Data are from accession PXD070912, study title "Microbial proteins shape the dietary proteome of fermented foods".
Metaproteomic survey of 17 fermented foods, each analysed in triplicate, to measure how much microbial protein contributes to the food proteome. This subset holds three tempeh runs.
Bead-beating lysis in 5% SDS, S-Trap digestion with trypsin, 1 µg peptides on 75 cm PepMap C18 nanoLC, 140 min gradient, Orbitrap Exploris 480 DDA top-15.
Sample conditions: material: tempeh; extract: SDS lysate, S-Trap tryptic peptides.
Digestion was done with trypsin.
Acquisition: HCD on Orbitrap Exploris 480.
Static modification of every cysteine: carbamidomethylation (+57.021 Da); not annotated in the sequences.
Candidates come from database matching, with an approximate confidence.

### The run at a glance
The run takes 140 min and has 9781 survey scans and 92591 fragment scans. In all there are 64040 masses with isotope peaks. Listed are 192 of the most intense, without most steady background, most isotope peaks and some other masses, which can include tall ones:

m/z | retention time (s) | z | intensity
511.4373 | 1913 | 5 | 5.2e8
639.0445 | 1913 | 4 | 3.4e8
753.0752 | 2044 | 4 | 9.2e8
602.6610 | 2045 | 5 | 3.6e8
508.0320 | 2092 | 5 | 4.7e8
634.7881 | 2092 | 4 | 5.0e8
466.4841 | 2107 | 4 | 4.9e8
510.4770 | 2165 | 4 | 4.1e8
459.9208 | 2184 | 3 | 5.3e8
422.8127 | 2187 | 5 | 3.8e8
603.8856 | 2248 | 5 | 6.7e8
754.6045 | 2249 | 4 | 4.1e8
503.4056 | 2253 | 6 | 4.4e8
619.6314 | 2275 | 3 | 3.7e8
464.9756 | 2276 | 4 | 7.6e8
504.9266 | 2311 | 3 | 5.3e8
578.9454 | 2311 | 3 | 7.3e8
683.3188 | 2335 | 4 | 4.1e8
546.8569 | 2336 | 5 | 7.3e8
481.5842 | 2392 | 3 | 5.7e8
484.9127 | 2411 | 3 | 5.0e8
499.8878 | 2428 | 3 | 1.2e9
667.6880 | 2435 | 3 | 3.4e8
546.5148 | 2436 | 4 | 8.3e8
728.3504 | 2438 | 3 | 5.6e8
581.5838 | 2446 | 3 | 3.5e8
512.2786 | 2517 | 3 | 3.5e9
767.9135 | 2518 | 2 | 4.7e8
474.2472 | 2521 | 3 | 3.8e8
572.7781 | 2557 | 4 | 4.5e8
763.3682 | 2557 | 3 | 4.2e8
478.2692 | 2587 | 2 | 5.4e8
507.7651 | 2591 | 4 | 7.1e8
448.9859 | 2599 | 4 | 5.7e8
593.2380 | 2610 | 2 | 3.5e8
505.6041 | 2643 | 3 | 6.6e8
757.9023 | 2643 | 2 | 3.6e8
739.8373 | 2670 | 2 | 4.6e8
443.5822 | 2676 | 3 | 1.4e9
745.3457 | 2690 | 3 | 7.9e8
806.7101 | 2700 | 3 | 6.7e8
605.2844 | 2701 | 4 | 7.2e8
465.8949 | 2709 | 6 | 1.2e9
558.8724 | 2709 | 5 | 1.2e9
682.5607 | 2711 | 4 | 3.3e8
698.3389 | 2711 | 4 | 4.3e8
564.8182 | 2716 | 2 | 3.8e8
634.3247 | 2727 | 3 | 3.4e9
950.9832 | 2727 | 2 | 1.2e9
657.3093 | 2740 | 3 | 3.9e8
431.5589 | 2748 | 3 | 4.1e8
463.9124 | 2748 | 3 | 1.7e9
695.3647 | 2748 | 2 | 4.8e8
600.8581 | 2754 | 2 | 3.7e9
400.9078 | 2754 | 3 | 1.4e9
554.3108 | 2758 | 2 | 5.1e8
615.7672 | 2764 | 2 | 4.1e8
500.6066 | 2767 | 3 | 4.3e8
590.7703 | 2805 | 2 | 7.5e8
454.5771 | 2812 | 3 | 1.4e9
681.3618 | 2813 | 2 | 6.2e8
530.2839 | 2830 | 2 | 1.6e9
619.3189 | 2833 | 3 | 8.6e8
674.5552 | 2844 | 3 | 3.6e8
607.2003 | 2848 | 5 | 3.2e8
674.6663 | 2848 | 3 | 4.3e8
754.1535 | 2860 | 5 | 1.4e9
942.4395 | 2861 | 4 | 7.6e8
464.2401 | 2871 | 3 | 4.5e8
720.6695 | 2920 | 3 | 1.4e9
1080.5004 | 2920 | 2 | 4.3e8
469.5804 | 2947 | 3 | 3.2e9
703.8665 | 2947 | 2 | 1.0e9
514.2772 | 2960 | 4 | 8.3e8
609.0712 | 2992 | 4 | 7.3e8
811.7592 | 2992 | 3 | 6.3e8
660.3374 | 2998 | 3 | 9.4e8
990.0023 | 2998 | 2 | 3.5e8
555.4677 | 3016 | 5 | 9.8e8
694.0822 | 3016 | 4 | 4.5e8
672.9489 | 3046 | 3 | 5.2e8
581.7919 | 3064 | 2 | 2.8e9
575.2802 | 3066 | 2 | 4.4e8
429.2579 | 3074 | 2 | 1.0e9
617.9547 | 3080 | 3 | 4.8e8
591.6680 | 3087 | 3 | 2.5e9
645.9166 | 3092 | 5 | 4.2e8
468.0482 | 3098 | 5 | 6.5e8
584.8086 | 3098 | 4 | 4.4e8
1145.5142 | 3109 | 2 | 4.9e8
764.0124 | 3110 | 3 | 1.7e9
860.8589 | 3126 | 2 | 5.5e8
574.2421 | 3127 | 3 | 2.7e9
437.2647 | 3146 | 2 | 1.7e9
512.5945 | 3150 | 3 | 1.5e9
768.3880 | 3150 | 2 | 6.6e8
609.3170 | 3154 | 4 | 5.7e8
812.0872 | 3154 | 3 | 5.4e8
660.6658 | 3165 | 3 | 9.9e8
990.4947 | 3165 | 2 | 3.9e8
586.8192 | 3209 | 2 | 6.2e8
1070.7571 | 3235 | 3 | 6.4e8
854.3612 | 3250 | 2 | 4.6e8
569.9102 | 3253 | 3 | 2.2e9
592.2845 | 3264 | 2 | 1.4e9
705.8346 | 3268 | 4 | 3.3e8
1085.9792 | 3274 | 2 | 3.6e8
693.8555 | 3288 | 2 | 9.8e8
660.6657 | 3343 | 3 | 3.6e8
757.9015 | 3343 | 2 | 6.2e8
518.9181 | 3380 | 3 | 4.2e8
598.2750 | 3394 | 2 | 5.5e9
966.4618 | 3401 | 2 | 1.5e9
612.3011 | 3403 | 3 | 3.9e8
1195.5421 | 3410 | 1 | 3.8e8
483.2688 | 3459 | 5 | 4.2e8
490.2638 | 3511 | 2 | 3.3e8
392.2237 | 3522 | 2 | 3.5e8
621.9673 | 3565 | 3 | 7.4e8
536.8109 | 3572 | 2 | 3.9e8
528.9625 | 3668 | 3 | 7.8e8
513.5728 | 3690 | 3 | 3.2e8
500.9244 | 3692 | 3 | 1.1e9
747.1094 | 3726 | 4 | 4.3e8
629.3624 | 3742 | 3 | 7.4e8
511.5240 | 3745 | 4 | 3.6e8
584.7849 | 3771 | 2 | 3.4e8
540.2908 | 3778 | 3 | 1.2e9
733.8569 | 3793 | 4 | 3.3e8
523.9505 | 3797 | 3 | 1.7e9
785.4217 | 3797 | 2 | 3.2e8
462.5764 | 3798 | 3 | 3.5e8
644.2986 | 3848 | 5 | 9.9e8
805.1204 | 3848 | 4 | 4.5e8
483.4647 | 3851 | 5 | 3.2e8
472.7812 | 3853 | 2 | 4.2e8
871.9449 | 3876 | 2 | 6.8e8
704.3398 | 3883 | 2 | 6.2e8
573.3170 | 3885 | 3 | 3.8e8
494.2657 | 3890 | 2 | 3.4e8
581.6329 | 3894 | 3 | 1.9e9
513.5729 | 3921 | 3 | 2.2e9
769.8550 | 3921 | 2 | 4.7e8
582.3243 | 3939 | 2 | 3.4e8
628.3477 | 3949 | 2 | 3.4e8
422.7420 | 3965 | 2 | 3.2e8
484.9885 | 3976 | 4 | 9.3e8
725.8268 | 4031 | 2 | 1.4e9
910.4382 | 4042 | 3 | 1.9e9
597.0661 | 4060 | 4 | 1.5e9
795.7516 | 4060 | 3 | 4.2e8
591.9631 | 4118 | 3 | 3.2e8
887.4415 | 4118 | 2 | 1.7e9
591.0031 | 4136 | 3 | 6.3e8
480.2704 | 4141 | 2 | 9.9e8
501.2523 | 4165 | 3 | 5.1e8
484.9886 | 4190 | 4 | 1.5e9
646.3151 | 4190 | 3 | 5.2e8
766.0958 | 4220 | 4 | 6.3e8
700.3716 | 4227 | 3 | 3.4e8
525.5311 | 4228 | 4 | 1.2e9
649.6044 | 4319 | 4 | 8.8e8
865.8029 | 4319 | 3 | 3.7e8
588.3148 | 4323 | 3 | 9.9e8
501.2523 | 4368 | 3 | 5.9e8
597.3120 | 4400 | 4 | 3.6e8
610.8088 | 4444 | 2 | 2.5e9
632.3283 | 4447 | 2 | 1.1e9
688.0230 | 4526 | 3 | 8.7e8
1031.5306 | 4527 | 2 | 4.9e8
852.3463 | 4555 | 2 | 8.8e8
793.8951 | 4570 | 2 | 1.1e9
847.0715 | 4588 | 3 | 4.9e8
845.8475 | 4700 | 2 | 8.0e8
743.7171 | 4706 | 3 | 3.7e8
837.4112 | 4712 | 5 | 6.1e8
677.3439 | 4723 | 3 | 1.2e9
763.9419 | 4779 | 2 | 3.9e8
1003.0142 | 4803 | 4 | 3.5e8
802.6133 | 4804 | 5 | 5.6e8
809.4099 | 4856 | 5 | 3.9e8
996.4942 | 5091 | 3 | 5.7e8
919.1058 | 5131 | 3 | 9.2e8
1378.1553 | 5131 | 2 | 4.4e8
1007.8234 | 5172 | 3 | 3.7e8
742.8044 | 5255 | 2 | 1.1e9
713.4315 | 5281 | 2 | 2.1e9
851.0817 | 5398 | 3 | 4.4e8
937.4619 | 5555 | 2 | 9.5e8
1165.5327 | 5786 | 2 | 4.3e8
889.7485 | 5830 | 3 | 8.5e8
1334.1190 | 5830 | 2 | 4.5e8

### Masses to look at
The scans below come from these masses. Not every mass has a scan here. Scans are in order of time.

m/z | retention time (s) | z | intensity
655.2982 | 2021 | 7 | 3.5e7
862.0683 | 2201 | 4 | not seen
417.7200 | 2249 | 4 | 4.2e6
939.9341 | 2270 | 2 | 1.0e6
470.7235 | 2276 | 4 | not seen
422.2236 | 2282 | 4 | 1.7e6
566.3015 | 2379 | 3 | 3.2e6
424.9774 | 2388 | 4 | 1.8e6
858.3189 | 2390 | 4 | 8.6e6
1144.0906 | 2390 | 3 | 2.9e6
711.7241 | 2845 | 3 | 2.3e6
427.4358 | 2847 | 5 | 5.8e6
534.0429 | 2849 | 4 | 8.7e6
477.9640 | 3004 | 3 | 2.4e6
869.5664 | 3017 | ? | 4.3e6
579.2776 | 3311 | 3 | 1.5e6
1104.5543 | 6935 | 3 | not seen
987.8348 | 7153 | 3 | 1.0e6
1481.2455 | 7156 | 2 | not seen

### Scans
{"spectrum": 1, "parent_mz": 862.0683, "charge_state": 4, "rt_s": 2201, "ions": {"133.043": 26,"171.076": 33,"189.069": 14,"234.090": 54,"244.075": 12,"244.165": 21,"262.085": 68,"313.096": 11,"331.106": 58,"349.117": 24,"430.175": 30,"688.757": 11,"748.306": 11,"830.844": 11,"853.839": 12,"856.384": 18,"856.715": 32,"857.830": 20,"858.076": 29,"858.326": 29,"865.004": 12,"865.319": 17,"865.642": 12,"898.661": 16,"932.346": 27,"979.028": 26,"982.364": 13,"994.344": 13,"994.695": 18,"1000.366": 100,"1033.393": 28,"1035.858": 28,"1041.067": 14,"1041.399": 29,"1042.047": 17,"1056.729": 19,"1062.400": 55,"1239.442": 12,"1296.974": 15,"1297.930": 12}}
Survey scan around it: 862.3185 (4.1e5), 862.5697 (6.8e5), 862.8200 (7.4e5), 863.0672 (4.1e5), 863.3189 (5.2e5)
Assignments:
| m/z | ion |
|---|---|
| 244.17 | y2+ +PK |
| 748.31 | y6+ |
| 1239.44 | y10+ |
| 688.76 | y11++ +H |
| 1035.86 | y17++ |
| 262.09 | b2+ +CT |
| 349.12 | b3+ +S |
| 932.35 | b26+++ |
| 1062.40 | y9-NH3+ |
| 244.08 | b2-H2O+ |
| 331.11 | b3-H2O+ |
| 430.18 | b4-H2O+ |
| 853.84 | b17-NH3++ |
| 133.04 | a1+ |
| 234.09 | a2+ |
| 857.83 | prec-NH3++++ |
| 858.08 | prec-NH3++++ iso1 |
| 858.33 | prec-NH3++++ iso2 |
Sequence: CTSVGM[+15.9949]TTGGGNHVTCSCGEHCGCNPCSCPK
Match probability: 90%

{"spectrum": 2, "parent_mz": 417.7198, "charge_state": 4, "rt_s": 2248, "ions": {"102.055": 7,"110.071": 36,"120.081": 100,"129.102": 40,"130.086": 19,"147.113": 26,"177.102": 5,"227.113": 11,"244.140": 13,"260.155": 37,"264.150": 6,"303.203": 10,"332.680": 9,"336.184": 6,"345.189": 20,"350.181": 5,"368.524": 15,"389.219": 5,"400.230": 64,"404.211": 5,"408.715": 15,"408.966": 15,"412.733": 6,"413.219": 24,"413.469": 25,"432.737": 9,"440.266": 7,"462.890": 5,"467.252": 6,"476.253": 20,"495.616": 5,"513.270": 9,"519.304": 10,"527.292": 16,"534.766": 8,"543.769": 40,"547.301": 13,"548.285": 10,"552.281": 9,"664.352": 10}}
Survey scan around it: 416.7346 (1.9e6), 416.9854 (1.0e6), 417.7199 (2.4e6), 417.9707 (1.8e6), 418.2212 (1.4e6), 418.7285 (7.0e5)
Assignments:
| m/z | ion |
|---|---|
| 147.11 | y1+ +K |
| 303.20 | y3+ +GV |
| 440.27 | y4+ +H |
| 527.29 | y5+ +S |
| 264.15 | y5++ |
| 664.35 | y6+ +H |
| 332.68 | y6++ |
| 389.22 | y7++ +L |
| 432.74 | y8++ +S |
| 476.25 | y9++ +S |
| 244.14 | b2+ +SR |
| 400.23 | b4+ +VG |
| 547.30 | b5+ +F |
| 129.10 | y1-H2O+ |
| 130.09 | y1-NH3+ |
| 467.25 | y9-H2O++ |
| 552.28 | y11-H2O++ |
| 227.11 | b2-NH3+ |
| 350.18 | b7-H2O++ |
| 519.30 | a5+ |
| 413.22 | prec-H2O++++ |
| 110.07 | immonium H |
| 120.08 | immonium F |
| 413.47 | prec-H2O++++ iso1 |
Sequence: SRVGFST[-18.0106]SSLHSHGVK
Match probability: 45%
Runners-up: SRVGFS[-18.0106]TSSLHSHGVK, 35%; SRVGFSTS[-18.0106]SLHSHGVK, 5%
The fragments leave the site open.

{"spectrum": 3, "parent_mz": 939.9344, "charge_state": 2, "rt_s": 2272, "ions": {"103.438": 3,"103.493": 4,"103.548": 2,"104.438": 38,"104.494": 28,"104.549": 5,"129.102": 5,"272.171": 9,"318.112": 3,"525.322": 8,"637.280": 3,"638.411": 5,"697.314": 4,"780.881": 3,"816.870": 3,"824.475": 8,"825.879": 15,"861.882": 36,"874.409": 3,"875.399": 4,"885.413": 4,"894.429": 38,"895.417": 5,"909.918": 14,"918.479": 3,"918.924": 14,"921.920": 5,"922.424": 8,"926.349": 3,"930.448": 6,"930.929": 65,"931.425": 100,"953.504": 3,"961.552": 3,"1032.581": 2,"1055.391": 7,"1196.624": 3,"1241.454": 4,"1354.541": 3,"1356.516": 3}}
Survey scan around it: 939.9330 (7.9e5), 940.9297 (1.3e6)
Assignments:
| m/z | ion |
|---|---|
| 961.55 | y8+ |
| 1032.58 | y9+ +A |
| 780.88 | y13++ |
| 318.11 | b3+ +MGE |
| 129.10 | y1-H2O+ |
| 930.45 | prec-H2O++ |
| 930.93 | prec-NH3++ |
| 931.43 | prec-NH3++ iso1 |
Sequence: MGEYSDYATQKARETK at M+1
Match probability: 55%
Runners-up: something unlisted, 45%

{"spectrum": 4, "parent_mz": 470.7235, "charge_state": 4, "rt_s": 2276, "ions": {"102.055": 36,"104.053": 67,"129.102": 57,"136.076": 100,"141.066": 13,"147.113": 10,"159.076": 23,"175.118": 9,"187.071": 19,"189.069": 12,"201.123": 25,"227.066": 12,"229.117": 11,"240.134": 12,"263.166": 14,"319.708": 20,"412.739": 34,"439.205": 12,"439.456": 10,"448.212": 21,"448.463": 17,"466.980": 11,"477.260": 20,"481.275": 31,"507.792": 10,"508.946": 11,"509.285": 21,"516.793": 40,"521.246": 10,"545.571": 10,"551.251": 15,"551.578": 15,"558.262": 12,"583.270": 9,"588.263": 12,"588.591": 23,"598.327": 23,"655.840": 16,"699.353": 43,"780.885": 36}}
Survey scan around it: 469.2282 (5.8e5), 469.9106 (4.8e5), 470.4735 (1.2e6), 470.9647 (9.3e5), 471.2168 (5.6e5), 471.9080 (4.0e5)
Assignments:
| m/z | ion |
|---|---|
| 147.11 | y1+ +K |
| 481.28 | y8++ |
| 516.79 | y9++ +A |
| 598.33 | y10++ +Y |
| 655.84 | y11++ +D |
| 699.35 | y12++ +S |
| 780.89 | y13++ +Y |
| 189.07 | b2+ +MG |
| 129.10 | y1-H2O+ |
| 507.79 | y9-H2O++ |
| 159.08 | internal-GE-CO |
| 187.07 | internal-GE |
| 102.06 | immonium E |
| 104.05 | immonium M |
| 136.08 | immonium Y |
Sequence: MGEYSDYATQKARETK at M+2
Match probability: 99%

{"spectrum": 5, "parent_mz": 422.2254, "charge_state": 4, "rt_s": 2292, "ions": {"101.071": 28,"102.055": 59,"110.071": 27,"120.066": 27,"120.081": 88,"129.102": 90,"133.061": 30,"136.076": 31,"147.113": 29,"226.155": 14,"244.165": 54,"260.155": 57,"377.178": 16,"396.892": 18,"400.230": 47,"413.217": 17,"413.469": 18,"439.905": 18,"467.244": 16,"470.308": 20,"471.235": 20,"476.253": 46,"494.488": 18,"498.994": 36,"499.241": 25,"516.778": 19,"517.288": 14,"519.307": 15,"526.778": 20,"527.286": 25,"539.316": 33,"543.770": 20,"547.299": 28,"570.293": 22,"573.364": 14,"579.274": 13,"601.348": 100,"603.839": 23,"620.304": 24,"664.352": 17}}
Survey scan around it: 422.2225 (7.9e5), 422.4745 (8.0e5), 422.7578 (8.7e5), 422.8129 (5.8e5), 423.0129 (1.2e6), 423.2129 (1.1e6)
Assignments:
| m/z | ion |
|---|---|
| 147.11 | y1+ +K |
| 664.35 | y6+ |
| 476.25 | y9++ +SSL |
| 526.78 | y10++ +T |
| 570.29 | y11++ +S |
| 400.23 | b4+ |
| 547.30 | b5+ +F |
| 129.10 | y1-H2O+ |
| 467.24 | y9-H2O++ |
| 519.31 | a5+ |
| 110.07 | immonium H |
| 120.08 | immonium F |
Sequence: SRVGFSTSSLHSHGVK
Match probability: 90%

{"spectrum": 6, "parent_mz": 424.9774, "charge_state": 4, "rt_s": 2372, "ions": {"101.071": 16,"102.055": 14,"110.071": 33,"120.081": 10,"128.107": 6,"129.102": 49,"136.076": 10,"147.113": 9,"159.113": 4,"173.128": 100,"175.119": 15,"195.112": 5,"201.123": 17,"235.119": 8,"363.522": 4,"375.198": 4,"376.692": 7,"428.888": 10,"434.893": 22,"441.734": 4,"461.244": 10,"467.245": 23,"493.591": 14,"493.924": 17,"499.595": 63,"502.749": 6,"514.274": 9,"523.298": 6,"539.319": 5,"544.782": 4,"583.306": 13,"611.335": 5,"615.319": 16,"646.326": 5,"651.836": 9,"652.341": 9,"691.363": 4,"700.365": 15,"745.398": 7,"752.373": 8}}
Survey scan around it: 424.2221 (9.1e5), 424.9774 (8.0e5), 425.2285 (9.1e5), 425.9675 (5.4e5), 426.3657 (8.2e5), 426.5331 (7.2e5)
Assignments:
| m/z | ion |
|---|---|
| 175.12 | y1+ +R |
| 514.27 | y4+ +TTH |
| 615.32 | y5+ +T |
| 752.37 | y6+ +H |
| 376.69 | y6++ |
| 583.31 | y10++ |
| 651.84 | y11++ +H |
| 434.89 | y11+++ |
| 700.37 | y12++ +P |
| 467.25 | y12+++ |
| 499.60 | y13+++ +P |
| 201.12 | b2+ +TV |
| 428.89 | b12+++ |
| 691.36 | y12-H2O++ |
| 173.13 | a2+ |
| 195.11 | internal-PP |
| 235.12 | internal-PH |
| 646.33 | internal-PPHSVQ |
| 101.07 | immonium Q |
| 110.07 | immonium H |
| 652.34 | y11++ iso1 |
Sequence: TVPPHSVQVHTTTHR
Match probability: 99%

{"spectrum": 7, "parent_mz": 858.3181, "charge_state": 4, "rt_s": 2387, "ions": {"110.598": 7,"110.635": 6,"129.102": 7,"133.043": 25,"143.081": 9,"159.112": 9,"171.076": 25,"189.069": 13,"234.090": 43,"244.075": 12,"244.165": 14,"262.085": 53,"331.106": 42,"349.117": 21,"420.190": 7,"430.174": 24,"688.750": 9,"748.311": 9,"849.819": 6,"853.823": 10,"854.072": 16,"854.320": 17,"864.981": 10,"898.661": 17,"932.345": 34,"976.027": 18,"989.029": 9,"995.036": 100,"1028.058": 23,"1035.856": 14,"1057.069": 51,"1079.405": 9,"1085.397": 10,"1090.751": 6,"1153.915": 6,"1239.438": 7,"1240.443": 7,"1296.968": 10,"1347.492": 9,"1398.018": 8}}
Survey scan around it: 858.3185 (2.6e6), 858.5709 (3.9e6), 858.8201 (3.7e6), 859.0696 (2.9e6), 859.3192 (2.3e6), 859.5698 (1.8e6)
Against scan 1, the neutral mass is about 15.00 Da lighter. Shared peaks include scan 1's b2+, b3+, y2+, y6+, y10+, y11++ and y17++.
Assignments:
| m/z | ion |
|---|---|
| 244.17 | y2+ +PK |
| 748.31 | y6+ |
| 1079.41 | y9+ +GCN |
| 1239.44 | y10+ +C |
| 688.75 | y11++ +H |
| 1035.86 | y17++ |
| 1085.40 | y18++ +V |
| 1153.92 | y19++ +H |
| 1296.97 | y23++ |
| 864.98 | y23+++ |
| 1347.49 | y24++ +T |
| 898.66 | y24+++ |
| 1398.02 | y25++ +T |
| 932.35 | y25+++ |
| 976.03 | y26+++ +M |
| 995.04 | y27+++ +G |
| 1028.06 | y28+++ +V |
| 1057.07 | y29+++ +S |
| 1090.75 | y30+++ +T |
| 262.09 | b2+ +CT |
| 349.12 | b3+ +S |
| 129.10 | y1-H2O+ |
| 244.08 | b2-H2O+ |
| 331.11 | b3-H2O+ |
| 430.17 | b4-H2O+ |
| 133.04 | a1+ |
| 234.09 | a2+ |
| 853.82 | prec-H2O++++ |
| 854.07 | prec-NH3++++ |
| 189.07 | internal-GM |
| 854.32 | prec-NH3++++ iso1 |
| 1240.44 | y10+ iso1 |
Sequence: CTSVGMTTGGGN[+0.9840]HVTCSCGEHCGCNPCSCPK
Match probability: 90%

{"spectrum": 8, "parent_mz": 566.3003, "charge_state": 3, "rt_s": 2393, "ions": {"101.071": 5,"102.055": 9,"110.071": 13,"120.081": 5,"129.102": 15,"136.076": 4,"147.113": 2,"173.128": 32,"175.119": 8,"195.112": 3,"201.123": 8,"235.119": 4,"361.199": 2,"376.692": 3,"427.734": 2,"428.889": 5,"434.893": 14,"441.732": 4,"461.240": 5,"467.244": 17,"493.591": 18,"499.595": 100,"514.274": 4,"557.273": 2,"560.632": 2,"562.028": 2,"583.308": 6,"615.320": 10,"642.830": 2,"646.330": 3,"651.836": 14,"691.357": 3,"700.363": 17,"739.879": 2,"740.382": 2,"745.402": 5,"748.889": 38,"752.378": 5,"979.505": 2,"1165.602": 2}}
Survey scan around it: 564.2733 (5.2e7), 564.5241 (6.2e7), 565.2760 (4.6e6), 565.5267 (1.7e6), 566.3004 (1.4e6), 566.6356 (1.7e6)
Same neutral mass as scan 6, in a different charge state and at about the same time. Shared peaks include scan 6's y5+, y6+, y6++, y10++, y11++, y12++, y12+++ and y13+++.
Assignments:
| m/z | ion |
|---|---|
| 175.12 | y1+ +R |
| 514.27 | y4+ +TTH |
| 615.32 | y5+ +T |
| 752.38 | y6+ +H |
| 376.69 | y6++ |
| 979.51 | y8+ +QV |
| 1165.60 | y10+ +SV |
| 583.31 | y10++ |
| 651.84 | y11++ +H |
| 700.36 | y12++ +P |
| 467.24 | y12+++ |
| 748.89 | y13++ +P |
| 499.60 | y13+++ |
| 201.12 | b2+ +TV |
| 691.36 | y12-H2O++ |
| 739.88 | y13-H2O++ |
| 740.38 | y13-NH3++ |
| 173.13 | a2+ |
| 195.11 | internal-PP |
| 235.12 | internal-PH |
| 646.33 | internal-PPHSVQ |
| 101.07 | immonium Q |
| 110.07 | immonium H |
Sequence: TVPPHSVQVHTTTHR
Match probability: 99%

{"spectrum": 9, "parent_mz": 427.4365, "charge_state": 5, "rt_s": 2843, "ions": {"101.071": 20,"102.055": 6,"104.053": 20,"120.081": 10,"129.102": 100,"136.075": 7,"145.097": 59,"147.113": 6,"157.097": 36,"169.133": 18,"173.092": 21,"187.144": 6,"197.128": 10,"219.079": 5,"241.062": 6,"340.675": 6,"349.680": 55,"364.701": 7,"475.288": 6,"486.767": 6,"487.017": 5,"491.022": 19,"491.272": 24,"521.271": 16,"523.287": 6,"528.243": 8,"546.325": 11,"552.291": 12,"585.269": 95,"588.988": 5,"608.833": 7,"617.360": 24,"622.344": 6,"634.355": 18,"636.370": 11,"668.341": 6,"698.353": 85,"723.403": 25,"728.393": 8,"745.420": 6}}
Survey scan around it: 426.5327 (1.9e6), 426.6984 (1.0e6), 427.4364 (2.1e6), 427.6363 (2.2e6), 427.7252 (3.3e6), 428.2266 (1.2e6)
Assignments:
| m/z | ion |
|---|---|
| 147.11 | y1+ +K |
| 475.29 | y4+ +EKA |
| 546.33 | y5+ +A |
| 617.36 | y6+ +A |
| 745.42 | y7+ +Q |
| 588.99 | y16+++ |
| 173.09 | b2+ +TA |
| 129.10 | y1-H2O+ |
| 728.39 | y7-NH3+ |
| 364.70 | y7-NH3++ |
| 145.10 | a2+ |
| 101.07 | immonium Q |
| 102.06 | immonium E |
| 136.08 | immonium Y |
Sequence: TAPVAEKAKDYTLQAAEKAK
Match probability: 90%

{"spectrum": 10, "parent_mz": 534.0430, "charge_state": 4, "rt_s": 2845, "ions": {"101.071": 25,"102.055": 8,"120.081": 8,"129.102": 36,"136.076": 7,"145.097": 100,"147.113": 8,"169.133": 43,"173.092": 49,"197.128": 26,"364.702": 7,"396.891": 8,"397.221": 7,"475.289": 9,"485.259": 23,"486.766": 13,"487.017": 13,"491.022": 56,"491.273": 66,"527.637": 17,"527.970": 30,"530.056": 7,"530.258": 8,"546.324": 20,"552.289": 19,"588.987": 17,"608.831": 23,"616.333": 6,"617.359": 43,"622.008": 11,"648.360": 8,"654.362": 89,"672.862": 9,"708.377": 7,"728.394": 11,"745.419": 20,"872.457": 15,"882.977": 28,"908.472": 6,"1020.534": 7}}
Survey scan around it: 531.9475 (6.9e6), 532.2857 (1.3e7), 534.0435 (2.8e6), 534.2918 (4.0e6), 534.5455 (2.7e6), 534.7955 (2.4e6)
Same neutral mass as scan 9, in a different charge state and at about the same time. Recurring here: that scan's b2+, y1+, y4+, y5+, y6+, y7+ and y16+++.
Assignments:
| m/z | ion |
|---|---|
| 147.11 | y1+ +K |
| 475.29 | y4+ +EKA |
| 546.32 | y5+ +A |
| 617.36 | y6+ +A |
| 745.42 | y7+ +Q |
| 882.98 | y16++ |
| 588.99 | y16+++ |
| 622.01 | y17+++ +V |
| 654.36 | y18+++ +P |
| 491.02 | y18++++ |
| 173.09 | b2+ +TA |
| 129.10 | y1-H2O+ |
| 728.39 | y7-NH3+ |
| 364.70 | y7-NH3++ |
| 145.10 | a2+ |
| 169.13 | internal-PV-CO |
| 197.13 | internal-PV |
| 101.07 | immonium Q |
| 102.06 | immonium E |
| 136.08 | immonium Y |
| 491.27 | y18++++ iso1 |
Sequence: TAPVAEKAKDYTLQAAEKAK
Match probability: 90%

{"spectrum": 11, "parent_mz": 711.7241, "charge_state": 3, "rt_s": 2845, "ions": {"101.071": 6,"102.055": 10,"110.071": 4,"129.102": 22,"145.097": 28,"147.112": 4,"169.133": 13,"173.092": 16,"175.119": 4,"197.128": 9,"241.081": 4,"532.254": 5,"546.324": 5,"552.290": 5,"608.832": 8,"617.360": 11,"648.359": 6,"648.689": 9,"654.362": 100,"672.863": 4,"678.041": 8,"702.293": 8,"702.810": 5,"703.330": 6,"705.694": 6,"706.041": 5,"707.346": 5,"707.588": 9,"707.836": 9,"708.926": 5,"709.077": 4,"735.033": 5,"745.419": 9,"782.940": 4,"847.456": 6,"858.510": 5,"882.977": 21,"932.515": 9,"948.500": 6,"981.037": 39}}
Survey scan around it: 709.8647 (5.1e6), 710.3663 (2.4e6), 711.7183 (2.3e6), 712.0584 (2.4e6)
The same neutral mass as scan 9, at another charge and at about the same time. Recurring here: that scan's b2+, y1+, y5+, y6+ and y7+.
Assignments:
| m/z | ion |
|---|---|
| 147.11 | y1+ +K |
| 546.32 | y5+ |
| 617.36 | y6+ +A |
| 745.42 | y7+ +Q |
| 858.51 | y8+ +L |
| 782.94 | y14++ |
| 847.46 | y15++ +E |
| 882.98 | y16++ +A |
| 932.52 | y17++ +V |
| 981.04 | y18++ +P |
| 654.36 | y18+++ |
| 678.04 | y19+++ +A |
| 173.09 | b2+ +TA |
| 129.10 | y1-H2O+ |
| 145.10 | a2+ |
| 706.04 | prec-NH3+++ |
| 101.07 | immonium Q |
| 102.06 | immonium E |
Sequence: TAPVAEKAKDYTLQAAEKAK
Match probability: 99%

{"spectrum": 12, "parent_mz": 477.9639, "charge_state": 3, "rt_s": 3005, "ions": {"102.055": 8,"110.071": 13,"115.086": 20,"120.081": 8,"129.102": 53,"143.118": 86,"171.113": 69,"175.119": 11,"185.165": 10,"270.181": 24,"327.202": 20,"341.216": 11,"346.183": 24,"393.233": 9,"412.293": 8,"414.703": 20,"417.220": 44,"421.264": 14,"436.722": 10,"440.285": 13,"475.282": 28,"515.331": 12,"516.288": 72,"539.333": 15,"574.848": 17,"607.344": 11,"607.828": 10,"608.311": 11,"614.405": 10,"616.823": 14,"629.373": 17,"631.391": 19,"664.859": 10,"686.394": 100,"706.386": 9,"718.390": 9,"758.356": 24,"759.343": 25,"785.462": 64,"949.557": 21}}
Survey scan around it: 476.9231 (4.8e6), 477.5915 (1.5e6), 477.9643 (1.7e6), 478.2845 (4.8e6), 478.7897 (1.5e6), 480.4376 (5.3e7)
Assignments: none
Sequence: none found

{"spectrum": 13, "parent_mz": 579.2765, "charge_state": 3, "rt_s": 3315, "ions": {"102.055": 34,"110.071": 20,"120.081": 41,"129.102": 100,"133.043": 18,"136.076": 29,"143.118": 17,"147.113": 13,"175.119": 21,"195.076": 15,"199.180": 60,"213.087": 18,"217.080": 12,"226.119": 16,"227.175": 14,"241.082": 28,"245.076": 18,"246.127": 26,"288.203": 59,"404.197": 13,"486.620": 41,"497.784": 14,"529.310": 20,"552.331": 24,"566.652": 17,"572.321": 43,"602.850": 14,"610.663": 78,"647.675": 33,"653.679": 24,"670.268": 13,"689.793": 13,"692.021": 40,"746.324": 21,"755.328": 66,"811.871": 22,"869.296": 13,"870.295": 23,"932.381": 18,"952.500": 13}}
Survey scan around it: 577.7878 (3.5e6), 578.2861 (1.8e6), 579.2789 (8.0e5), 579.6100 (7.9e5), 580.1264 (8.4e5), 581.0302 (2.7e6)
Assignments:
| m/z | ion |
|---|---|
| 670.27 | y11++ |
| 755.33 | y13++ +GI |
| 811.87 | y14++ +L |
| 227.18 | b2+ +LL |
| 746.32 | y13-H2O++ |
| 199.18 | a2+ |
| 102.06 | immonium E |
| 110.07 | immonium H |
Sequence: LLGIETKDHDDHDDL
Match probability: 60%
Runners-up: something unlisted, 40%

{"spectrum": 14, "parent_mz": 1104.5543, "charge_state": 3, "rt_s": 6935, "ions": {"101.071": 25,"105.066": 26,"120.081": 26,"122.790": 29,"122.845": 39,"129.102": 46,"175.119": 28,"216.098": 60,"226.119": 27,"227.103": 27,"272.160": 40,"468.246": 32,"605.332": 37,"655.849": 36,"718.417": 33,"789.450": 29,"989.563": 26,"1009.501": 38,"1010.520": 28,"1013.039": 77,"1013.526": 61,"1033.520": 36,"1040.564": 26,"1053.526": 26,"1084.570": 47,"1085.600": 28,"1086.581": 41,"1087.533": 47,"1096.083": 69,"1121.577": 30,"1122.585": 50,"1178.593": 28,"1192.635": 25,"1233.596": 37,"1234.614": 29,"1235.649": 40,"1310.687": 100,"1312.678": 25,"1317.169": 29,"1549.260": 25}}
Assignments:
| m/z | ion |
|---|---|
| 1084.57 | y10+ |
| 1310.69 | y12+ +PE |
| 655.85 | y12++ |
| 272.16 | b3+ +TAV |
| 605.33 | b6+ +VYA |
| 718.42 | b7+ +L |
| 789.45 | b8+ +A |
| 1033.52 | b10+ +DE |
| 1233.60 | b12+ +AE |
| 468.25 | internal-PALAD |
Sequence: TAVVYALADEAEPALADATEPEPVDLDDKLLG
Match probability: 90%

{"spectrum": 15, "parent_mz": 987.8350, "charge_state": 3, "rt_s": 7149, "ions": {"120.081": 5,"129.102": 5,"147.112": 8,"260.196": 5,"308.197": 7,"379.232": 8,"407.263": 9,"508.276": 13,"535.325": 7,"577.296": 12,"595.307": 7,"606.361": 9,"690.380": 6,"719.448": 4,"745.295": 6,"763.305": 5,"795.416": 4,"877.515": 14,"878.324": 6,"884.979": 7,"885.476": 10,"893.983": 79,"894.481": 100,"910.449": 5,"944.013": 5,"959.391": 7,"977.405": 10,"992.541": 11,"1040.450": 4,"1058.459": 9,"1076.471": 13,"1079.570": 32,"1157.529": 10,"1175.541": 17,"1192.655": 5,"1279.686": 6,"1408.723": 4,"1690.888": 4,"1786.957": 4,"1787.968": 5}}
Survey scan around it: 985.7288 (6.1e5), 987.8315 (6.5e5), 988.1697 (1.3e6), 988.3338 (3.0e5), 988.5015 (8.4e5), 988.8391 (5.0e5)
Assignments:
| m/z | ion |
|---|---|
| 147.11 | y1+ +K |
| 260.20 | y2+ +L |
| 407.26 | y3+ +F |
| 535.33 | y4+ +Q |
| 606.36 | y5+ +A |
| 719.45 | y6+ +L |
| 877.52 | y8+ +GT |
| 992.54 | y9+ +D |
| 1079.57 | y10+ +S |
| 1192.66 | y11+ +I |
| 1279.69 | y12+ +S |
| 1408.72 | y13+ +E |
| 1786.96 | y17+ |
| 893.98 | y17++ |
| 763.31 | b8+ |
| 878.32 | b9+ +D |
| 977.41 | b10+ +V |
| 1076.47 | b11+ +V |
| 1175.54 | b12+ +V |
| 129.10 | y1-H2O+ |
| 884.98 | y17-H2O++ |
| 885.48 | y17-NH3++ |
| 745.30 | b8-H2O+ |
| 959.39 | b10-H2O+ |
| 1058.46 | b11-H2O+ |
| 1157.53 | b12-H2O+ |
| 308.20 | internal-PPL |
| 379.23 | internal-PPLA |
| 508.28 | internal-PPLAE |
| 595.31 | internal-PPLAES |
| 120.08 | immonium F |
| 894.48 | y17++ iso1 |
| 1787.97 | y17+ iso1 |
Sequence: SSESGDTVDVVVPPLAESISDGTLAQFLK
Match probability: 99%

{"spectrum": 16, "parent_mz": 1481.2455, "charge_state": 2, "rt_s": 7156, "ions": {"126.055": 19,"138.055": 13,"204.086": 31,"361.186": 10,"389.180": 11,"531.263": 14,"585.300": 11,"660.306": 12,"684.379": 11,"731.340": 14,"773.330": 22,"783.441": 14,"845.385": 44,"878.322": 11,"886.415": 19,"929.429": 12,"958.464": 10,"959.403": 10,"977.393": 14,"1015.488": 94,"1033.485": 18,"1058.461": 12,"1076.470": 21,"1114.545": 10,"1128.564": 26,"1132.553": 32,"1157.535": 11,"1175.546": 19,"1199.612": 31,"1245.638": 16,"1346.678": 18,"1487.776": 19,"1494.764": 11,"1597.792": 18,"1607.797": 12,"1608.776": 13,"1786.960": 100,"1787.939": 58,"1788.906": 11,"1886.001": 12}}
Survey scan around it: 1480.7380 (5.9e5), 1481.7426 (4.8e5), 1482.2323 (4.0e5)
The same neutral mass as scan 15, in a different charge state and at about the same time. Recurring here: scan 15's b9+, b10+, b11+, b12+ and y17+.
Assignments:
| m/z | ion |
|---|---|
| 1786.96 | y17+ |
| 1886.00 | y18+ +V |
| 878.32 | b9+ |
| 977.39 | b10+ +V |
| 1076.47 | b11+ +V |
| 1175.55 | b12+ +V |
| 959.40 | b10-H2O+ |
| 1058.46 | b11-H2O+ |
| 1157.54 | b12-H2O+ |
Sequence: SSESGDTVDVVVPPLAESISDGTLAQFLK
Match probability: 60%
Runners-up: something unlisted, 40%

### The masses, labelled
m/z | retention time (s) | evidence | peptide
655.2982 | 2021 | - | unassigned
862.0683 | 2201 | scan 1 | CTSVGM[+15.9949]TTGGGNHVTCSCGEHCGCNPCSCPK
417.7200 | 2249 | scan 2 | SRVGFST[-18.0106]SSLHSHGVK (site uncertain)
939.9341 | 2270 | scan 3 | MGEYSDYATQKARETK at M+1 (uncertain)
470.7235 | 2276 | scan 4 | MGEYSDYATQKARETK at M+2
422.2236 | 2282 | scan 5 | SRVGFSTSSLHSHGVK
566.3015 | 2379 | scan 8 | TVPPHSVQVHTTTHR
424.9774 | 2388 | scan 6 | TVPPHSVQVHTTTHR
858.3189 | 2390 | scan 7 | CTSVGMTTGGGN[+0.9840]HVTCSCGEHCGCNPCSCPK
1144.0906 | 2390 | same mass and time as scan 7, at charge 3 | CTSVGMTTGGGN[+0.9840]HVTCSCGEHCGCNPCSCPK
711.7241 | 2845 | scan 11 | TAPVAEKAKDYTLQAAEKAK
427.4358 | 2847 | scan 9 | TAPVAEKAKDYTLQAAEKAK
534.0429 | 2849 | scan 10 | TAPVAEKAKDYTLQAAEKAK
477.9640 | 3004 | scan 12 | unassigned
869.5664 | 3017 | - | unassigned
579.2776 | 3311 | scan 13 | LLGIETKDHDDHDDL (uncertain)
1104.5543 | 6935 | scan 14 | TAVVYALADEAEPALADATEPEPVDLDDKLLG
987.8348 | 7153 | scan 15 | SSESGDTVDVVVPPLAESISDGTLAQFLK
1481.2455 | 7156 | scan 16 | SSESGDTVDVVVPPLAESISDGTLAQFLK (uncertain)